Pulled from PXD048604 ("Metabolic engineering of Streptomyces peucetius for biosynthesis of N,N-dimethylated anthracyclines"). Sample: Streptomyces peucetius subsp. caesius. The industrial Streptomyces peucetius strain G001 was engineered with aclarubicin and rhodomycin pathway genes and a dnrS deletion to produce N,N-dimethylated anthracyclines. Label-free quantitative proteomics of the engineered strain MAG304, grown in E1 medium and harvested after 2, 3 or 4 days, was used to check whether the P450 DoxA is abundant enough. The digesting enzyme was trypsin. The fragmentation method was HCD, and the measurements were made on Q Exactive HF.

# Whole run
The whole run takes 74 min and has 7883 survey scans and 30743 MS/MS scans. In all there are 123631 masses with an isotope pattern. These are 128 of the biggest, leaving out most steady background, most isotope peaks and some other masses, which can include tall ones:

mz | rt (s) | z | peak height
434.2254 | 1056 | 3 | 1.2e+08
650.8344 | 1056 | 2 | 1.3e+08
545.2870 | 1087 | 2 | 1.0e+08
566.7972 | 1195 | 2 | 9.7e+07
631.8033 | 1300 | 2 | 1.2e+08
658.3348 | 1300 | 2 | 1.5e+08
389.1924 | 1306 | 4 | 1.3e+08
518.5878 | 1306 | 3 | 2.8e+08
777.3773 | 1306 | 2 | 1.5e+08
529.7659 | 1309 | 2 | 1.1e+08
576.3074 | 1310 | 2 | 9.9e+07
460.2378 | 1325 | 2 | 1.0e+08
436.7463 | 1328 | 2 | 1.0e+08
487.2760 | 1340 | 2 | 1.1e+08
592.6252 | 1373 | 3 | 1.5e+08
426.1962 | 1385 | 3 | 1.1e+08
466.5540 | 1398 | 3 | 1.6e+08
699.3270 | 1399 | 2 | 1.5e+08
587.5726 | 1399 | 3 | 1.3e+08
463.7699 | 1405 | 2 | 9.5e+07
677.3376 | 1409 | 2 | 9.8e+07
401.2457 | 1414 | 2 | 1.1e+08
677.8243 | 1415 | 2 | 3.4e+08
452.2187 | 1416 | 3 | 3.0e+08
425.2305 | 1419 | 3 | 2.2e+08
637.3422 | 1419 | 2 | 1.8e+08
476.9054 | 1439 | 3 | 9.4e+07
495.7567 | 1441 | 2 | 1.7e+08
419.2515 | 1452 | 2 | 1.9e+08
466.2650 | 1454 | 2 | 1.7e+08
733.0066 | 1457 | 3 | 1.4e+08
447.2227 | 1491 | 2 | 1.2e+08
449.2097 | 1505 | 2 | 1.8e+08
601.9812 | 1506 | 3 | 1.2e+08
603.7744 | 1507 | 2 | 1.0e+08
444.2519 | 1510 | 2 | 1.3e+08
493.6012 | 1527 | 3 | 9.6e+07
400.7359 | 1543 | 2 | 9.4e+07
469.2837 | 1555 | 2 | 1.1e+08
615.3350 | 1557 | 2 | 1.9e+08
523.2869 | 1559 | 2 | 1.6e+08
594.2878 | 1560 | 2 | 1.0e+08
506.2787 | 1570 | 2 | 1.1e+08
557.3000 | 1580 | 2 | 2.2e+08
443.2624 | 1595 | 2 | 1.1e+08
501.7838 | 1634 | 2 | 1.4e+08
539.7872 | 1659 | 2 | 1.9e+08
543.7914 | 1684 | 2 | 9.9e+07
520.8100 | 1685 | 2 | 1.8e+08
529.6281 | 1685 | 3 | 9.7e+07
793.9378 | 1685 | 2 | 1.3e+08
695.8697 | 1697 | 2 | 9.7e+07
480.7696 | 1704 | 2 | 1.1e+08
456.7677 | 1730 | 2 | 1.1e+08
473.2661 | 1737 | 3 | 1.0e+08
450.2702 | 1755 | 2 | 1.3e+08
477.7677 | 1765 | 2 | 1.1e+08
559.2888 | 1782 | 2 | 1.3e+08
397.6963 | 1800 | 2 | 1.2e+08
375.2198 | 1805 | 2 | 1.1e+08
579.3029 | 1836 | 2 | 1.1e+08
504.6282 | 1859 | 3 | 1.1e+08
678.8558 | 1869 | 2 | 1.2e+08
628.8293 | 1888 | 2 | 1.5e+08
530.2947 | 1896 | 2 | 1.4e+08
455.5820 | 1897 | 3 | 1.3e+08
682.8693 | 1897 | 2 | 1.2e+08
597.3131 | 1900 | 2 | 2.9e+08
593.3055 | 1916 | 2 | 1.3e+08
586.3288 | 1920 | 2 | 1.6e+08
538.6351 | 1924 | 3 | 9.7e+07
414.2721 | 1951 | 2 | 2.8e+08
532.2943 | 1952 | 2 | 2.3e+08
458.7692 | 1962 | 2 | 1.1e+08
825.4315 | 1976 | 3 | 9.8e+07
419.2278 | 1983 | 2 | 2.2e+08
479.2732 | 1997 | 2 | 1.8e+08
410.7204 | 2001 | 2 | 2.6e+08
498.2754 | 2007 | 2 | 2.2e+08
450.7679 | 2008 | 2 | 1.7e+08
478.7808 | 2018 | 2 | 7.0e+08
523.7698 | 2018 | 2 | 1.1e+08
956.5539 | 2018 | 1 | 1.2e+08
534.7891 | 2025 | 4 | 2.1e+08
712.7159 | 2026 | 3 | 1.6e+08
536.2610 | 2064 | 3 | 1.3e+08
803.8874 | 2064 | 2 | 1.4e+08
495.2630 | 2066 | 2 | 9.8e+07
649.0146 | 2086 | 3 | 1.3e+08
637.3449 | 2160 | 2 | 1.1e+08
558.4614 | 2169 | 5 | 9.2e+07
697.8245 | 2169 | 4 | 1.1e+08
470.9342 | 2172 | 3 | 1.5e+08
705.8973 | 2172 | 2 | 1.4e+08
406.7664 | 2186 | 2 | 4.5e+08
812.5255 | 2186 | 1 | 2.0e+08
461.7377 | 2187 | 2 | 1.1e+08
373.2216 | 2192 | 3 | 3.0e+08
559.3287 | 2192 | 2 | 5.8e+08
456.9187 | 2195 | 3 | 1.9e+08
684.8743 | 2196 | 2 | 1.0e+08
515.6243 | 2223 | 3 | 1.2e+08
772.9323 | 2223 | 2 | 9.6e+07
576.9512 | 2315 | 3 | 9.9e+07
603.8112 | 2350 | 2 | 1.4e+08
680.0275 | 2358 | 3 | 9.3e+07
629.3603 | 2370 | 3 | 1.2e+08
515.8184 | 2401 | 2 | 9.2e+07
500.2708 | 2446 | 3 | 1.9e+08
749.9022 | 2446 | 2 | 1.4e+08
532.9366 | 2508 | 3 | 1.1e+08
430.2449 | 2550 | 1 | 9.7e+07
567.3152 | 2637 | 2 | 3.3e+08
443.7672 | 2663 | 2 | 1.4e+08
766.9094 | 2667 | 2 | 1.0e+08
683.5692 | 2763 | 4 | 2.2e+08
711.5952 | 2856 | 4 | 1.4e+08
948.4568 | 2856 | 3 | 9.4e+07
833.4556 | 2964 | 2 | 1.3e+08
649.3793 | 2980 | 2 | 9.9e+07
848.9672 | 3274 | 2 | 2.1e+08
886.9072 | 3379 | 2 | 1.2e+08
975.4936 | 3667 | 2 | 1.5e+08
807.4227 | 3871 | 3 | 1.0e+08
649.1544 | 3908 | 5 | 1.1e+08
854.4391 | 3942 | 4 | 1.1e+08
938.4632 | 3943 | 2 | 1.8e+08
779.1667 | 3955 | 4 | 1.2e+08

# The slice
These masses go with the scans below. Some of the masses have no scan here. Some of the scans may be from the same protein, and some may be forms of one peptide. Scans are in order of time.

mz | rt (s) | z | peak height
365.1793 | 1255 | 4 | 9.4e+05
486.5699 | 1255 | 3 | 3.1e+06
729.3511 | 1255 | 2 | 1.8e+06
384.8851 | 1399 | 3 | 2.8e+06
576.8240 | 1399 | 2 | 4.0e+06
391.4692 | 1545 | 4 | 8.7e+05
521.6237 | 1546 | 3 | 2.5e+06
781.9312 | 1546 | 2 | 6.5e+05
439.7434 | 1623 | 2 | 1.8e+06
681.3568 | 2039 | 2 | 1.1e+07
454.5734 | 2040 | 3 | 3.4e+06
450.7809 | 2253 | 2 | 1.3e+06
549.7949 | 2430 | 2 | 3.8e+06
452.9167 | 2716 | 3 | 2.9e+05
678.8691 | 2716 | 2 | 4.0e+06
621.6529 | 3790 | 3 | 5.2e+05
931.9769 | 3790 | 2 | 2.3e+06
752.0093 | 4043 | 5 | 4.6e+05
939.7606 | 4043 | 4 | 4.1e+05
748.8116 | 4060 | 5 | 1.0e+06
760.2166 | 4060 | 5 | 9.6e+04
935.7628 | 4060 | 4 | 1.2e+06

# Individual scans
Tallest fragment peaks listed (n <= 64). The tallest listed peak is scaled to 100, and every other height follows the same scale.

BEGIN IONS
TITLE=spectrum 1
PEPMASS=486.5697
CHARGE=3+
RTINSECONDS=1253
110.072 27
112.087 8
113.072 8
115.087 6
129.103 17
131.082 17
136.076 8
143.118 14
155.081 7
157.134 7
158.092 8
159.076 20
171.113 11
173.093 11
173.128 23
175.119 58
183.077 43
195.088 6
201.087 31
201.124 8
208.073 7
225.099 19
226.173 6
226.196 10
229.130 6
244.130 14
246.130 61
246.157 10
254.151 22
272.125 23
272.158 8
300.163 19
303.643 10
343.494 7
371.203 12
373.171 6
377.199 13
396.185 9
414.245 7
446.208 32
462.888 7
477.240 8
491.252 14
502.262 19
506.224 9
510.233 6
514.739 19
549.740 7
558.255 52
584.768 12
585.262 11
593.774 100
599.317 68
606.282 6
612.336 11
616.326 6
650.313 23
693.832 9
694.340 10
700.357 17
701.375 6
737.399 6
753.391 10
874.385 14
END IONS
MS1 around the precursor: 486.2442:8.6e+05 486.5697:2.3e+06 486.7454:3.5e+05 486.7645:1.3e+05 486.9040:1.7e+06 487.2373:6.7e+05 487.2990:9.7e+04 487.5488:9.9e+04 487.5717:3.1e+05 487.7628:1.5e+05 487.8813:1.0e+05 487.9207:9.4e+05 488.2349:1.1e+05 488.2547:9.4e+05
Fragment annotation: 593.774 (y10++), 246.130 (y3++), 175.119 (y1+), 558.255 (y9++), 446.208 (y7++), 110.072 (Imm-H), 173.128 (internal SL-CO), 650.313 (y11++), 254.151 (b3-H2O+), 159.076 (b2+), 225.099 (internal SH), 514.739 (y8++), 131.082 (a2+), 143.118 (internal GL-CO), 491.252 (y3+), 874.385 (y7-NH3+), 584.768 (y10-H2O++), 171.113 (internal GL), 585.262 (y10-NH3++), 303.643 (y4++), 694.340 (y12++ isotope), 693.832 (y12++), 396.185 (y10+++), 506.224 (y8-NH3++), 112.087 (Imm-R-NH3), 272.158 (b3+), 158.092 (y1-NH3+), 201.124 (internal SL), 549.740 (y9-NH3++), 462.888 (y12+++), 606.282 (y4+), 737.399 (b8+), 195.088 (internal HG)
Likeliest peptide: ASLASHGLDDC[Carbamidomethyl]RR, 0.99

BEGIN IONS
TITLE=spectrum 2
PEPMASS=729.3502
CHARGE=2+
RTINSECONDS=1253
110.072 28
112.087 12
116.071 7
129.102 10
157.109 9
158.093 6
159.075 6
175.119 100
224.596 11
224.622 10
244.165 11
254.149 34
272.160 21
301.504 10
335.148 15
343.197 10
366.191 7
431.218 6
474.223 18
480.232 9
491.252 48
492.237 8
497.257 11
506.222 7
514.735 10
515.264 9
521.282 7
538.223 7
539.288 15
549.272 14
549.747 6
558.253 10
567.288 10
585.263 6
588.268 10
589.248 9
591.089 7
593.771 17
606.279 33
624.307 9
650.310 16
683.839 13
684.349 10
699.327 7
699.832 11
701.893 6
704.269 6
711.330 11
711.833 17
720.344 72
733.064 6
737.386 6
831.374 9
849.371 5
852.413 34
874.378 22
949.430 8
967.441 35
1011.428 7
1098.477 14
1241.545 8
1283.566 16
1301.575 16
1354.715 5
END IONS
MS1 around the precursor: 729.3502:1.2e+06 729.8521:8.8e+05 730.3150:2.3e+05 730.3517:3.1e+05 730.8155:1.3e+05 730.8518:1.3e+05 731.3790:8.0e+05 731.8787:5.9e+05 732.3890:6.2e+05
Same neutral mass as scan 1, at another charge and at about the same time. Shared peaks include scan 1's b8+, y1+, y3+, y4+, y8++, y9++, y10++ and y11++.
Fragment annotation: 175.119 (y1+), 720.344 (p-H2O++), 491.252 (y3+), 967.441 (b10+), 254.149 (b3-H2O+), 852.413 (b9+), 606.279 (y4+), 110.072 (Imm-H), 874.378 (y7-NH3+), 272.160 (b3+), 474.223 (y3-NH3+), 593.771 (y10++), 650.310 (y11++), 1283.566 (b12+), 539.288 (a6+), 1098.477 (y9-NH3+), 549.272 (b6-H2O+), 112.087 (Imm-R-NH3), 244.165 (a3+), 567.288 (b6+), 558.253 (y9++), 343.197 (b4+), 514.735 (y8++), 588.268 (y4-H2O+), 157.109 (y1-H2O+), 624.307 (b7+), 589.248 (y4-NH3+), 949.430 (b10-H2O+), 1011.428 (y8-NH3+), 506.222 (y8-NH3++), 737.386 (b8+), 158.093 (y1-NH3+), 704.269 (y5-NH3+), 549.747 (y9-NH3++), 159.075 (b2+), 585.263 (y10-NH3++)
Likeliest peptide: ASLASHGLDDC[Carbamidomethyl]RR, 0.99

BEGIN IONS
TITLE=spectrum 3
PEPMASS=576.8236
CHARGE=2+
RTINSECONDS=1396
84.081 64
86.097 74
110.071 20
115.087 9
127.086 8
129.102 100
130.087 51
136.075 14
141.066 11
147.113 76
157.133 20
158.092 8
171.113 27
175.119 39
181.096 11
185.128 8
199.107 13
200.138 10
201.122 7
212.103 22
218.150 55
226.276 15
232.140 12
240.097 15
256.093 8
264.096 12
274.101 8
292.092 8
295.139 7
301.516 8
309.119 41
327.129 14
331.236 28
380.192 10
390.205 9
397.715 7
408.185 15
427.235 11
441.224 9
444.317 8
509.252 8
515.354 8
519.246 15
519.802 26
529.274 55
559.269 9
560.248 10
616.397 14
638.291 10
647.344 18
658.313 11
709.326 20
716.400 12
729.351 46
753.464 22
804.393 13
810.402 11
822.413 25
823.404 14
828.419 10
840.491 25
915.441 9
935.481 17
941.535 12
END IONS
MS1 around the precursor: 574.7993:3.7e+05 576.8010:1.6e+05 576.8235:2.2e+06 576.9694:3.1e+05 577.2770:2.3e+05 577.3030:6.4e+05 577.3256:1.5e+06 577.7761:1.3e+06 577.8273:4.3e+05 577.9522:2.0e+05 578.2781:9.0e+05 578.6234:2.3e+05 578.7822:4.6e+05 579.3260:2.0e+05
Fragment annotation: 129.102 (y1-H2O+), 147.113 (y1+), 86.097 (Imm-L/I), 84.081 (Imm-K-NH3), 218.150 (y2+), 130.087 (y1-NH3+), 331.236 (y3+), 171.113 (internal PT-CO), 519.802 (y10++), 822.413 (b9+), 840.491 (y8+), 753.464 (y7+), 212.103 (b3+), 110.071 (Imm-H), 157.133 (internal AI-CO), 709.326 (b8+), 935.481 (b10+), 616.397 (y6+), 804.393 (b9-H2O+), 199.107 (internal PT), 941.535 (y9+), 181.096 (internal PT-H2O), 638.291 (b7+), 200.138 (y2-H2O+), 185.128 (internal AI), 444.317 (y4+), 515.354 (y5+), 295.139 (b4-H2O+), 201.122 (y2-NH3+)
Likeliest peptide: GGPTSHTAILAK, 0.99

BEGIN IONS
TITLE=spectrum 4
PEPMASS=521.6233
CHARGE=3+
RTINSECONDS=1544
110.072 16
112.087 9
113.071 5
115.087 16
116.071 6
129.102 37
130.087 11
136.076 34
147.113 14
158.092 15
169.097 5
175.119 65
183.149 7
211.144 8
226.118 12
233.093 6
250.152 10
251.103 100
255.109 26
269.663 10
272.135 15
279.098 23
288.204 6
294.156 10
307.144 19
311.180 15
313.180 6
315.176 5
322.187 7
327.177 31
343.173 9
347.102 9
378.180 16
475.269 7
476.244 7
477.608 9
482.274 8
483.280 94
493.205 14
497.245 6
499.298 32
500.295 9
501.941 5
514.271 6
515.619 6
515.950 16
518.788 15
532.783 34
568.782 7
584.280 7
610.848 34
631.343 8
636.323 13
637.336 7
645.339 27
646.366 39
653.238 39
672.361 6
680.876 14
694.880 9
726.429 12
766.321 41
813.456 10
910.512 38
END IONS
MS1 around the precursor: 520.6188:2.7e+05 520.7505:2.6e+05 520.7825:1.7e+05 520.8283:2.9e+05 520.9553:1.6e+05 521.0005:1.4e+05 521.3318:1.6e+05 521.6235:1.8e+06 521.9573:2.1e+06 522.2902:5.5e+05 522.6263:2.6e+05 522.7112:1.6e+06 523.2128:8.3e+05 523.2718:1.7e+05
Fragment annotation: 483.280 (y14+++), 175.119 (y1+), 646.366 (y13++), 910.512 (y9+), 532.783 (b11++), 610.848 (y12++), 499.298 (y4+), 327.177 (b6++), 645.339 (b13++), 255.109 (b2-NH3+), 515.950 (p-NH3+++), 158.092 (y1-NH3+), 272.135 (b2+), 636.323 (b6-NH3+), 726.429 (y7+), 226.118 (internal PQ), 250.152 (y4++), 813.456 (y8+), 343.173 (b3+), 112.087 (Imm-R-NH3), 694.880 (b14++), 211.144 (internal LP), 482.274 (y4-NH3+), 183.149 (internal LP-CO), 476.244 (b10++), 515.619 (p-H2O+++), 497.245 (b5+), 315.176 (a3+), 169.097 (internal AP)
Likeliest peptide: DRAPGRPSGGLPQVR, 0.99

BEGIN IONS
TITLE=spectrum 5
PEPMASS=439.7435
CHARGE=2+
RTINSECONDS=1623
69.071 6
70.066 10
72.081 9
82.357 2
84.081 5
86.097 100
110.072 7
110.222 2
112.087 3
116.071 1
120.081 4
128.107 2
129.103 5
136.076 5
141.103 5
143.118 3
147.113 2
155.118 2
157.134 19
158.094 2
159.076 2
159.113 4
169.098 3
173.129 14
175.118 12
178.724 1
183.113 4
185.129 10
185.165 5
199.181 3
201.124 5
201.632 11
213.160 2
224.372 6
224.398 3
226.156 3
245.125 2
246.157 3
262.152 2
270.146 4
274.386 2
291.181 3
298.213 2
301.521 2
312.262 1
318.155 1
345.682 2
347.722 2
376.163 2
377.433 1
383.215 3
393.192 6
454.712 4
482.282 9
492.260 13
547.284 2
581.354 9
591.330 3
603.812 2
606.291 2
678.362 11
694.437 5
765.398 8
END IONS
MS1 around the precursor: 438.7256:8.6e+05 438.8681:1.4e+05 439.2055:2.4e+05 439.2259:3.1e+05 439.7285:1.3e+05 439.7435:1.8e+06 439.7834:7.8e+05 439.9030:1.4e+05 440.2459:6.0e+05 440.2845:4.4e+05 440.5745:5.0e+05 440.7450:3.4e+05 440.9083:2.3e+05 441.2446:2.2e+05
Fragment annotation: 86.097 (Imm-L/I), 173.129 (a2+), 492.260 (y4+), 175.118 (y1+), 678.362 (y6+), 72.081 (Imm-V), 765.398 (y7+), 393.192 (y3+), 201.124 (b2+), 270.146 (b3-H2O+), 183.113 (b2-H2O+), 591.330 (y5+), 112.087 (Imm-R-NH3), 245.125 (y2-NH3+), 376.163 (y3-NH3+), 262.152 (y2+), 158.094 (y1-NH3+)
Likeliest peptide: ISSVVMSR, 0.99
Probable second peptide in the scan: AIIVVHAR, charge 2, m/z 439.78; its peaks: 185.129 (b2+), 246.157 (y2+), 298.213 (b3+), 383.215 (y3+), 482.282 (y4+), 581.354 (y5+), 694.437 (y6+)

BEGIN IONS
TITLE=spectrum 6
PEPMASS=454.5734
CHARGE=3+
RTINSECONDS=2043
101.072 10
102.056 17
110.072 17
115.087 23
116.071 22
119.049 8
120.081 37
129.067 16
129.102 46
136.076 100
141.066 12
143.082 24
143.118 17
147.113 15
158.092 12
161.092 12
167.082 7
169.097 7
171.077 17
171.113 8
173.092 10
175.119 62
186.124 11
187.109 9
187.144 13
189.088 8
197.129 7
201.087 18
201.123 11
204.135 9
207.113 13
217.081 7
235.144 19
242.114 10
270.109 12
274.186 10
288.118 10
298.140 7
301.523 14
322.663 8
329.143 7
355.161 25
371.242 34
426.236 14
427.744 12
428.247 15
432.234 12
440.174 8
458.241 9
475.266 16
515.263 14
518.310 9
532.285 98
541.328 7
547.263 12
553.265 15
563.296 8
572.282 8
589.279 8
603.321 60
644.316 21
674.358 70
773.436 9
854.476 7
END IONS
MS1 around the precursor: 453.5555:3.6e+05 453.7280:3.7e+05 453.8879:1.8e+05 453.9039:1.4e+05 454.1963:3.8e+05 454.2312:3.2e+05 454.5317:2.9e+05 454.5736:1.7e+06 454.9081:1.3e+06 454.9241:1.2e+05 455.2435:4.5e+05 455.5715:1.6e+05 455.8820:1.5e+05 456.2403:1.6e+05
Fragment annotation: 532.285 (y5+), 674.358 (y7+), 175.119 (y1+), 603.321 (y6+), 102.056 (Imm-E), 171.077 (b2-H2O+), 475.266 (y4+), 515.263 (y5-NH3+), 270.109 (internal AES-H2O), 161.092 (a2+), 158.092 (y1-NH3+), 288.118 (internal AES), 242.114 (b3-H2O+), 274.186 (y2+), 458.241 (y4-NH3+), 773.436 (y8+), 589.279 (b6+), 189.088 (b2+)
Likeliest peptide: STAESLVAAGNSVR, 0.99

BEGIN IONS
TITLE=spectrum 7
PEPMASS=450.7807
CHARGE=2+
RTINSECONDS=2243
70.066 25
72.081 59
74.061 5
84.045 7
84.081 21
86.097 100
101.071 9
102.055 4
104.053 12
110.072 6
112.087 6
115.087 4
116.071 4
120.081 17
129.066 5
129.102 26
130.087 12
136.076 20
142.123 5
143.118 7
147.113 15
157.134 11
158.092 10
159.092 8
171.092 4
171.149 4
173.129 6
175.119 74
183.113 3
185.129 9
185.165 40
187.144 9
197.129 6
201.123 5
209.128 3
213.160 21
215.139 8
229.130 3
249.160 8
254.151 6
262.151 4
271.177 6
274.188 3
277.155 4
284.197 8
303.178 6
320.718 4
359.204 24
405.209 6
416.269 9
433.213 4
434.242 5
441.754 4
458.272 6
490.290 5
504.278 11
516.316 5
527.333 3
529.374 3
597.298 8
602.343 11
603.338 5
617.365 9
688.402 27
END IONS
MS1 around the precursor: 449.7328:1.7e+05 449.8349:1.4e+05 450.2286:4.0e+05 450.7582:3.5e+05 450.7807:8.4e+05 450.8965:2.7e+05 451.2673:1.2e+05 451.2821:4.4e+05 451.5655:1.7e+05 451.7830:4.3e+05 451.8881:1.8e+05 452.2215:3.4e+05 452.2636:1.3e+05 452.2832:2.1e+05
Fragment annotation: 86.097 (Imm-L/I), 175.119 (y1+), 72.081 (Imm-V), 185.165 (a2+), 688.402 (y6+), 213.160 (b2+), 157.134 (internal LA-CO), 504.278 (y4+), 158.092 (y1-NH3+), 617.365 (y5+), 185.129 (internal LA), 284.197 (b3+), 84.045 (Imm-E-H2O), 173.129 (internal VT-CO), 112.087 (Imm-R-NH3), 405.209 (y3+), 74.061 (Imm-T), 201.123 (internal VT), 102.055 (Imm-E), 183.113 (internal VT-H2O)
Likeliest peptide: VLALVTER, 0.65; else other, 0.35

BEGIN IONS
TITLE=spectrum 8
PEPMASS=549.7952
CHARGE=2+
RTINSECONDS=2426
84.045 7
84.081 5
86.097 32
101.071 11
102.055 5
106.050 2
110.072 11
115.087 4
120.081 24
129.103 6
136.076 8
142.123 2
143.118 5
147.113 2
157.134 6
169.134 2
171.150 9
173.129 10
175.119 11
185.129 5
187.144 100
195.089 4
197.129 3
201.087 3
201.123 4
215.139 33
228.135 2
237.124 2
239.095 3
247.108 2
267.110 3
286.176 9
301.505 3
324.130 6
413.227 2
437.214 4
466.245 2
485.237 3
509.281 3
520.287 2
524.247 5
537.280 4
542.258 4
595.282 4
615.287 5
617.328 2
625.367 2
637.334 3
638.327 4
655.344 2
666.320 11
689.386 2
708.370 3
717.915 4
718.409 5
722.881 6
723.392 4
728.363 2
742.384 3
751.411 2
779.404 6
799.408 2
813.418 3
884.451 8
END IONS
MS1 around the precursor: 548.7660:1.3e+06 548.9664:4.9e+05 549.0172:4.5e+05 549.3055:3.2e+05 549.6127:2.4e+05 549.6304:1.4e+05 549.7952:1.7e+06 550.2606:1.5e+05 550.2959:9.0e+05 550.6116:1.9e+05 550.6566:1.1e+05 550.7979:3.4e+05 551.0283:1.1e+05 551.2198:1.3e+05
Fragment annotation: 187.144 (a2+), 215.139 (b2+), 86.097 (Imm-L/I), 110.072 (Imm-H), 286.176 (b3+), 884.451 (y9+), 84.045 (Imm-E-H2O), 157.134 (internal LA-CO), 324.130 (internal GHE), 524.247 (y5-H2O+), 102.055 (Imm-E), 185.129 (internal LA), 542.258 (y5+), 437.214 (internal LGHE), 195.089 (internal GH), 201.123 (y2-H2O+), 637.334 (y6-H2O+), 197.129 (b2-H2O+), 813.418 (y8+), 267.110 (internal HE), 485.237 (y4+), 751.411 (b8+), 106.050 (y1+), 655.344 (y6+)
Likeliest peptide: TLAASLGHELS, 0.99

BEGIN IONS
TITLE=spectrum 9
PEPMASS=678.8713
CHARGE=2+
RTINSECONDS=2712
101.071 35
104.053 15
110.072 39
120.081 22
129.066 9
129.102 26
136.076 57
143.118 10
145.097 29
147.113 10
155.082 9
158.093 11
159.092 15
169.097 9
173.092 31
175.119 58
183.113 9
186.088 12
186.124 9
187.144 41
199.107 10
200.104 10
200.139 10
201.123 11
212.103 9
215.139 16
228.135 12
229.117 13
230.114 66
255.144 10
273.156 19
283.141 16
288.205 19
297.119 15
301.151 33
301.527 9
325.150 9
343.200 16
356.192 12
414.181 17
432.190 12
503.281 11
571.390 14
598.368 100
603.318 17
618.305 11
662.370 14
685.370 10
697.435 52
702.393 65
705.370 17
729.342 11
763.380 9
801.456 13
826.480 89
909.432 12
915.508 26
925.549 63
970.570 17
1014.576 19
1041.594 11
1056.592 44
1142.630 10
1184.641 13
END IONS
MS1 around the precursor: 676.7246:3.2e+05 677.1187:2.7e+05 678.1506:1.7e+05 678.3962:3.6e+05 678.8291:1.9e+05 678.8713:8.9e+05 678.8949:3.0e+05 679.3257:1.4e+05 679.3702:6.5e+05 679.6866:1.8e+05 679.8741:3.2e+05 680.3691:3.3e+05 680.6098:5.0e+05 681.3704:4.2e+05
Fragment annotation: 598.368 (y6+), 826.480 (y8+), 230.114 (b3+), 925.549 (y9+), 175.119 (y1+), 697.435 (y7+), 1056.592 (y10+), 101.071 (internal AG-CO), 301.151 (b4+), 173.092 (b2+), 145.097 (a2+), 288.205 (y2+), 273.156 (a4+), 414.181 (b5-H2O+), 283.141 (b4-H2O+), 104.053 (Imm-M), 1184.641 (y12+), 229.117 (internal VE), 432.190 (b5+), 201.123 (internal VE-CO), 158.093 (y1-NH3+), 200.104 (internal AGA), 129.066 (internal AG), 169.097 (internal PA), 212.103 (b3-H2O+), 155.082 (b2-H2O+)
Likeliest peptide: TAGAMVEVPAAALR, 0.99

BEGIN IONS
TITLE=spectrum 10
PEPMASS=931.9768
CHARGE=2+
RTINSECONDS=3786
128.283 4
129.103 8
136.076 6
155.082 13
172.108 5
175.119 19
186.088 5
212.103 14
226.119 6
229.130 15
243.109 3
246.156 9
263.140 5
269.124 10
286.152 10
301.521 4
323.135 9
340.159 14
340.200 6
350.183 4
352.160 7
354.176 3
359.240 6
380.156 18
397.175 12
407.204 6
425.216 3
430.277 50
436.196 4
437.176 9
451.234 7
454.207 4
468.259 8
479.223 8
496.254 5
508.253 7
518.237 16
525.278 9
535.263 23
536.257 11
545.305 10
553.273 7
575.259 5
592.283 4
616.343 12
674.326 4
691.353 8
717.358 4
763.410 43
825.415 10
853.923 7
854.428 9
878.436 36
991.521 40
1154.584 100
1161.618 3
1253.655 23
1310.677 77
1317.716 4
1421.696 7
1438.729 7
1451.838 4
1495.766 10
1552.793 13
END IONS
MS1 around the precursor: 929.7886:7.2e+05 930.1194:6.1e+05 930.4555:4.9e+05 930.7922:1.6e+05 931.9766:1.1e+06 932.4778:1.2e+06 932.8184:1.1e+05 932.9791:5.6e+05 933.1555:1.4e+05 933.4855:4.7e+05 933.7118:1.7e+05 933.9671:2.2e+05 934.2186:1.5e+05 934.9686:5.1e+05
Fragment annotation: 1154.584 (y10+), 1310.677 (y12+), 430.277 (y4+), 763.410 (y7+), 991.521 (y9+), 878.436 (y8+), 535.263 (b7-H2O+), 1253.655 (y11+), 175.119 (y1+), 229.130 (y2-NH3+), 212.103 (internal GPG), 340.159 (internal PGGQ), 155.082 (internal GP), 1552.793 (y15+), 616.343 (y6+), 545.305 (y5+), 269.124 (internal GPGG), 825.415 (y16++), 1495.766 (y14+), 525.278 (a7+), 246.156 (y2+), 854.428 (y17++ isotope), 691.353 (b9-H2O+), 129.103 (a2+), 853.923 (y17++), 1421.696 (y13-NH3+), 1438.729 (y13+), 553.273 (b7+), 136.076 (Imm-Y), 407.204 (b6-H2O+), 359.240 (y3+), 496.254 (internal PGGQGV), 263.140 (internal VY), 186.088 (internal GQ), 350.183 (b5-H2O+), 592.283 (b8-H2O+), 243.109 (internal GGQ), 425.216 (b6+)
Likeliest peptide: GVGPGGQGVYLDFADALAR, 0.99

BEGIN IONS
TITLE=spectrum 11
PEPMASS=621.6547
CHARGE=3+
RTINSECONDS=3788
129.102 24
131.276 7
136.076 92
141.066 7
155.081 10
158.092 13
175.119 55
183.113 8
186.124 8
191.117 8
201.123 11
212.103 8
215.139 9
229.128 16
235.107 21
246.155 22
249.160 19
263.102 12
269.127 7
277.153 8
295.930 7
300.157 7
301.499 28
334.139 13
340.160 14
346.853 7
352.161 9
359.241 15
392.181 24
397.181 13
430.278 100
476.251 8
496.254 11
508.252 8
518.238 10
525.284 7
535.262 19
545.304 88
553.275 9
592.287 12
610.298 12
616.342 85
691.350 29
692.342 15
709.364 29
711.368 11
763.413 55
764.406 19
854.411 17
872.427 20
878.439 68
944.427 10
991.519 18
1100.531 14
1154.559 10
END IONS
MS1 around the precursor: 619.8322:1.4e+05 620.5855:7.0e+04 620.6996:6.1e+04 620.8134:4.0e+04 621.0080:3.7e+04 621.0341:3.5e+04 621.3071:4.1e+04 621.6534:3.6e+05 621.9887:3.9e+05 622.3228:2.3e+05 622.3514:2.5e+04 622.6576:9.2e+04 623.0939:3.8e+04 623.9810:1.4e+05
Same neutral mass as scan 10, in a different charge state and at about the same time. Shared peaks include that scan's y2+, y3+, y4+, y5+, y6+, y7+, y8+ and y9+.
Fragment annotation: 430.278 (y4+), 136.076 (Imm-Y), 545.304 (y5+), 616.342 (y6+), 878.439 (y8+), 175.119 (y1+), 763.413 (y7+), 709.364 (b9+), 691.350 (b9-H2O+), 392.181 (internal YLD), 129.102 (a2+), 246.155 (y2+), 235.107 (internal DF-CO), 872.427 (b10+), 249.160 (internal YL-CO), 535.262 (b7-H2O+), 991.519 (y9+), 854.411 (b10-H2O+), 229.128 (y2-NH3+), 359.241 (y3+), 692.342 (b9-NH3+), 1100.531 (b12+), 340.160 (internal PGGQ), 334.139 (internal DFA), 158.092 (y1-NH3+), 397.181 (internal PGGQG), 263.102 (internal DF), 610.298 (b8+), 592.287 (b8-H2O+), 496.254 (internal PGGQGV), 155.081 (internal GP), 553.275 (b7+), 277.153 (internal YL), 212.103 (internal GPG), 186.124 (a3+), 269.127 (internal GPGG), 300.157 (internal DAL)
Likeliest peptide: GVGPGGQGVYLDFADALAR, 0.99

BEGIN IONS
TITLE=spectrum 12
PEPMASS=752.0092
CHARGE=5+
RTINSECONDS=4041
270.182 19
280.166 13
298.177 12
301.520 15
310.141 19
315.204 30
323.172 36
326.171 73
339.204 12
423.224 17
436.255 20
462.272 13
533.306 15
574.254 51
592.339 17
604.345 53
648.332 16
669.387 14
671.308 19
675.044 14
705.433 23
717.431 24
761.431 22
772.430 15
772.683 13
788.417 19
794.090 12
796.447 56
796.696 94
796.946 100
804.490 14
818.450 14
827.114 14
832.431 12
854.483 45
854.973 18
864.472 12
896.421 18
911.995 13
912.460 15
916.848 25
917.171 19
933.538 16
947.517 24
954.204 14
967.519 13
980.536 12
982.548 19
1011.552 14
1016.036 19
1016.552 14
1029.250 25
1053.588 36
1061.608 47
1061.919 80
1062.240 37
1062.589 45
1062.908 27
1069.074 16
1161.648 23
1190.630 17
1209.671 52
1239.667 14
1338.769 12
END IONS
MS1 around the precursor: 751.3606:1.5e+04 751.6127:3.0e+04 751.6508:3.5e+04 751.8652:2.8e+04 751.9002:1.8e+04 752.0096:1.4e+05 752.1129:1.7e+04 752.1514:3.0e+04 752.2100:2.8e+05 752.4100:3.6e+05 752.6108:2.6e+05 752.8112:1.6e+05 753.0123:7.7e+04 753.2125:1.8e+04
Fragment annotation: 326.171 (internal PDL), 604.345 (y6+), 1209.671 (y12+), 574.254 (b5+), 1061.608 (y31+++), 854.483 (y8+), 323.172 (internal PPQ), 1053.588 (y10+), 315.204 (y3+), 1029.250 (y30+++), 947.517 (y19++), 717.431 (y7+), 436.255 (internal LPPQ), 671.308 (b6+), 1016.036 (b19-H2O++), 270.182 (internal IGV), 982.548 (y9+), 896.421 (b8+), 423.224 (internal PDLP), 648.332 (internal PDLPPQ), 1069.074 (y21++), 533.306 (y5+), 1239.667 (y24++), 1011.552 (y20++), 669.387 (y13++), 954.204 (y28+++), 911.995 (y18++), 967.519 (b18++), 462.272 (y4+), 339.204 (internal PQI), 298.177 (y3-NH3+), 864.472 (y25+++)
Likeliest peptide: TM[Oxidation]PDLPPQIGVLVELDKADADLAKGVAQHIAAFAPK, 0.99

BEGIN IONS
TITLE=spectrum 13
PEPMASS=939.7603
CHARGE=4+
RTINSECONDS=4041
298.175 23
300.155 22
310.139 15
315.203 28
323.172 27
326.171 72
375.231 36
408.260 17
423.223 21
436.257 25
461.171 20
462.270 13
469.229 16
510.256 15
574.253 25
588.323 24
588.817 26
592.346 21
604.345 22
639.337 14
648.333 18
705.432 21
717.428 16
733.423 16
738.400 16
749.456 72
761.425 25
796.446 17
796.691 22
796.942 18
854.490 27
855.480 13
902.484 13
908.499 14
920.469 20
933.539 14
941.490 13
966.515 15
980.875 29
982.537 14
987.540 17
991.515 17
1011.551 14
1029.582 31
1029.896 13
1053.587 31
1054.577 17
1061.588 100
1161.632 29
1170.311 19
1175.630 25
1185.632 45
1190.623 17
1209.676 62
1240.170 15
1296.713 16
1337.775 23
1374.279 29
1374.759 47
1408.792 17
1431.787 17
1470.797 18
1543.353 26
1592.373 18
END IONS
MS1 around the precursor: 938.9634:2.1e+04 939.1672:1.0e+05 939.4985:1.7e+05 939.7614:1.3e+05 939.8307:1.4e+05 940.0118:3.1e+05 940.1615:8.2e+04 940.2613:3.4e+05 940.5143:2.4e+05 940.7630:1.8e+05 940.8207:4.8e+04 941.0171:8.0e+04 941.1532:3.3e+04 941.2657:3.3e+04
Same neutral mass as scan 12, at another charge and at about the same time. Shared peaks include scan 12's y6+, y7+, y8+, y9+, y10+, y12+, y20++ and y31+++.
Fragment annotation: 1061.588 (y31+++), 326.171 (internal PDL), 1209.676 (y12+), 1053.587 (y10+), 315.203 (y3+), 323.172 (internal PPQ), 854.490 (y8+), 1543.353 (y30++), 574.253 (b5+), 436.257 (internal LPPQ), 298.175 (y3-NH3+), 1337.775 (y13+), 604.345 (y6+), 300.155 (internal ADL), 592.346 (internal PPQIGV), 423.223 (internal PDLP), 461.171 (b4+), 648.333 (internal PDLPPQ), 1408.792 (y14+), 717.428 (y7+), 510.256 (b5-CH4SO+), 1011.551 (y20++), 982.537 (y9+), 462.270 (y4+)
Likeliest peptide: TM[Oxidation]PDLPPQIGVLVELDKADADLAKGVAQHIAAFAPK, 0.90

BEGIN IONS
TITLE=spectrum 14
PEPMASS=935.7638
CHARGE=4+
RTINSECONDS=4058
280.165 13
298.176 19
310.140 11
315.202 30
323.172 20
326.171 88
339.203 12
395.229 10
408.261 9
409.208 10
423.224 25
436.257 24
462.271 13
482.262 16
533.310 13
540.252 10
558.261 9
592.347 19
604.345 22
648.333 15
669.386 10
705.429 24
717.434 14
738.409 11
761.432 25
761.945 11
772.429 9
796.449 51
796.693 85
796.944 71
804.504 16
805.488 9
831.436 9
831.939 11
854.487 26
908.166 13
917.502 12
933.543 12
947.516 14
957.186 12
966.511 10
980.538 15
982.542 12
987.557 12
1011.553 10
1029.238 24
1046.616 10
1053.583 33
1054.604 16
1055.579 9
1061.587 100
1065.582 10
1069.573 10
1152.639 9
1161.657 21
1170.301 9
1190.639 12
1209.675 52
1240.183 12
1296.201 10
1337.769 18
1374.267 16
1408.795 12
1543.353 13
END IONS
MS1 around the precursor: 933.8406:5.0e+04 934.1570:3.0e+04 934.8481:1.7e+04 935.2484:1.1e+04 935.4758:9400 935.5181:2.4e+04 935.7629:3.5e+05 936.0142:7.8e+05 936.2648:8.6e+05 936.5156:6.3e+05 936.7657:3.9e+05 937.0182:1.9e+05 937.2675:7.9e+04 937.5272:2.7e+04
Relative to scan 12, the neutral mass is about 15.98 Da lighter. Recurring here: scan 12's y9+, y10+, y12+, y13++, y19++, y20++, y30+++ and y31+++. Moved by the same mass: that scan's b5+ to 558.261.
Fragment annotation: 1061.587 (y31+++), 326.171 (internal PDL), 1209.675 (y12+), 1053.583 (y10+), 315.202 (y3+), 854.487 (y8+), 423.224 (internal PDLP), 436.257 (internal LPPQ), 1029.238 (y30+++), 604.345 (y6+), 323.172 (internal PPQ), 592.347 (internal PPQIGV), 298.176 (y3-NH3+), 1337.769 (y13+), 1374.267 (y27++), 648.333 (internal PDLPPQ), 717.434 (y7+), 947.516 (y19++), 1543.353 (y30++), 533.310 (y5+), 462.271 (y4+), 982.542 (y9+), 1408.795 (y14+), 339.203 (internal PQI), 1011.553 (y20++), 669.386 (y13++), 1296.201 (y25++), 540.252 (b5-H2O+), 558.261 (b5+), 1152.639 (y11+)
Likeliest peptide: TMPDLPPQIGVLVELDKADADLAKGVAQHIAAFAPK, 0.99

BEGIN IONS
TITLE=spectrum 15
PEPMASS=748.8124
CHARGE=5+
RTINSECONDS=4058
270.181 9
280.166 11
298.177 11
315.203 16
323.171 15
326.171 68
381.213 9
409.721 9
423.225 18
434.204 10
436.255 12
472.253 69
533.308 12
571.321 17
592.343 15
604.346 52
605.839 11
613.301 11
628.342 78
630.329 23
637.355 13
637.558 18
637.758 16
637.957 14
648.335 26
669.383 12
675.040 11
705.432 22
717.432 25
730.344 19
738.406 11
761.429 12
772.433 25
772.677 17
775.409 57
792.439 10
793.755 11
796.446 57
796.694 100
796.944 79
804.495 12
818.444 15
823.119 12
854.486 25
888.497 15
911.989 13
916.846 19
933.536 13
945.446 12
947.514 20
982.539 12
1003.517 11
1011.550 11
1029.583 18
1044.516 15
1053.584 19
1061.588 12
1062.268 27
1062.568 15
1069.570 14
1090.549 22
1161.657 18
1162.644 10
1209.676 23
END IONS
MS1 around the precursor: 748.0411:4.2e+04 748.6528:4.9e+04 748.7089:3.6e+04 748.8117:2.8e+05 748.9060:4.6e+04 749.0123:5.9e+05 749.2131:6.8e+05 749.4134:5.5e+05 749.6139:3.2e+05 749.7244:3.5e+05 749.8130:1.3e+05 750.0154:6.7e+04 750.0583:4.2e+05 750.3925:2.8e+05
The same neutral mass as scan 14, at another charge and at about the same time. Recurring here: that scan's y8+, y9+, y10+, y12+, y13++, y19++, y20++ and y31+++.
Fragment annotation: 604.346 (y6+), 854.486 (y8+), 717.432 (y7+), 1209.676 (y12+), 947.514 (y19++), 1053.584 (y10+), 315.203 (y3+), 911.989 (y18++), 533.308 (y5+), 982.539 (y9+), 669.383 (y13++), 1061.588 (y31+++), 1011.550 (y20++), 298.177 (y3-NH3+), 793.755 (y23+++)
Likeliest peptide: TMPDLPPQIGVLVELDKADADLAKGVAQHIAAFAPK, 0.90
Probable second peptide in the scan: TFANPVPSMVISDLFGVPAER, charge 3, m/z 749.72; its peaks: 434.204 (b4+), 472.253 (y4+), 571.321 (y5+), 628.342 (y6+), 775.409 (y7+), 888.497 (y8+), 945.446 (b9+), 1003.517 (y9+), 1044.516 (b10+), 1090.549 (y10+)

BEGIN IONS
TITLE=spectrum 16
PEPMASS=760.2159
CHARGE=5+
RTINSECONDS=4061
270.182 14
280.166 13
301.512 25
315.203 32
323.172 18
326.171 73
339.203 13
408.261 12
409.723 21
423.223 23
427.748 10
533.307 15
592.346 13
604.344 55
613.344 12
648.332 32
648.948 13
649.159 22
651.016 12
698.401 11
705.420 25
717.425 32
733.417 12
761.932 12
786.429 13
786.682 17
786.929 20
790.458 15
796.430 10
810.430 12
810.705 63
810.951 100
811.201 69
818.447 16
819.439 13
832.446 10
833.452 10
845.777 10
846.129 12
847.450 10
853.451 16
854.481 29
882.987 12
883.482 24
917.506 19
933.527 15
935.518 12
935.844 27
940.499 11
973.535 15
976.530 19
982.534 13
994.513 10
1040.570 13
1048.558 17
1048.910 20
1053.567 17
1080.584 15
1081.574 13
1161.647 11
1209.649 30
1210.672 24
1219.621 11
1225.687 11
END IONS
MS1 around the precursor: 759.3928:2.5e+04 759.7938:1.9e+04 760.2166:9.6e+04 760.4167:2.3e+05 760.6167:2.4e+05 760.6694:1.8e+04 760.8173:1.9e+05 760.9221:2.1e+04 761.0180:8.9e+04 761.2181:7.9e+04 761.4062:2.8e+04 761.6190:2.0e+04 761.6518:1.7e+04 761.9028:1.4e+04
Fragment annotation: 326.171 (internal PDL), 604.344 (y6+), 717.425 (y7+), 315.203 (y3+), 648.332 (internal PDLPPQ), 1209.649 (y23-H2O++), 854.481 (y8+), 935.844 (y27+++ isotope), 883.482 (y25+++), 423.223 (internal PDLP), 323.172 (internal PPQ), 1053.567 (y10+), 533.307 (y5+), 1080.584 (y31+++), 270.182 (internal IGV), 592.346 (internal PPQIGV), 982.534 (y9+), 339.203 (internal PQI), 882.987 (y17++), 935.518 (y27+++), 733.417 (y14++), 651.016 (y19+++), 940.499 (y18++), 845.777 (y24+++), 427.748 (y8++)
Likeliest peptide: TMPDLPPQIGVLVELDKADADLAK[Carbamidomethyl]GVAQHIAAFAPK, 0.35; else other, 0.65

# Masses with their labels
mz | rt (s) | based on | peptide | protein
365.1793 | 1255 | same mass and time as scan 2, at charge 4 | ASLASHGLDDC[Carbamidomethyl]RR | ptsP
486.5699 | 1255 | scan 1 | ASLASHGLDDC[Carbamidomethyl]RR | ptsP
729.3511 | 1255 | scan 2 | ASLASHGLDDC[Carbamidomethyl]RR | ptsP
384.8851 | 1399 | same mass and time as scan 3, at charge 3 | GGPTSHTAILAK | ptsP
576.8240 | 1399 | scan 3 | GGPTSHTAILAK | ptsP
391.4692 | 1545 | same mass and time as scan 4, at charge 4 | DRAPGRPSGGLPQVR | -
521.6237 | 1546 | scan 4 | DRAPGRPSGGLPQVR | -
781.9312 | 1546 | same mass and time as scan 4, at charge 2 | DRAPGRPSGGLPQVR | -
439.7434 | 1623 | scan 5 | ISSVVMSR | -
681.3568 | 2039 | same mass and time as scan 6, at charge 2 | STAESLVAAGNSVR | -
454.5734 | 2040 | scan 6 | STAESLVAAGNSVR | -
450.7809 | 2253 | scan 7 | VLALVTER (uncertain) | ptsP, if the peptide is right
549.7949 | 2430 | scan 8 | TLAASLGHELS | -
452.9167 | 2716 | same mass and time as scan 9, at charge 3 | TAGAMVEVPAAALR | ptsP
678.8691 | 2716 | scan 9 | TAGAMVEVPAAALR | ptsP
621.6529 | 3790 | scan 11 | GVGPGGQGVYLDFADALAR | -
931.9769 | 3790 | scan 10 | GVGPGGQGVYLDFADALAR | -
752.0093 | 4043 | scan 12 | TM[Oxidation]PDLPPQIGVLVELDKADADLAKGVAQHIAAFAPK | -
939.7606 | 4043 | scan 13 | TM[Oxidation]PDLPPQIGVLVELDKADADLAKGVAQHIAAFAPK | -
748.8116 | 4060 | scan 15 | TMPDLPPQIGVLVELDKADADLAKGVAQHIAAFAPK | -
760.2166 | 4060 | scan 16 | TMPDLPPQIGVLVELDKADADLAK[Carbamidomethyl]GVAQHIAAFAPK (only a guess) | -
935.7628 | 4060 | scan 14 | TMPDLPPQIGVLVELDKADADLAKGVAQHIAAFAPK | -

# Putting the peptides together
- Scans 1, 2, 3 and 9: 3 peptides of Phosphoenolpyruvate-protein phosphotransferase (ptsP, A0ABY6I060). These scans cover residues 198-209, 424-437 and 534-546 of its 569 residues. Scan 7 may belong here too.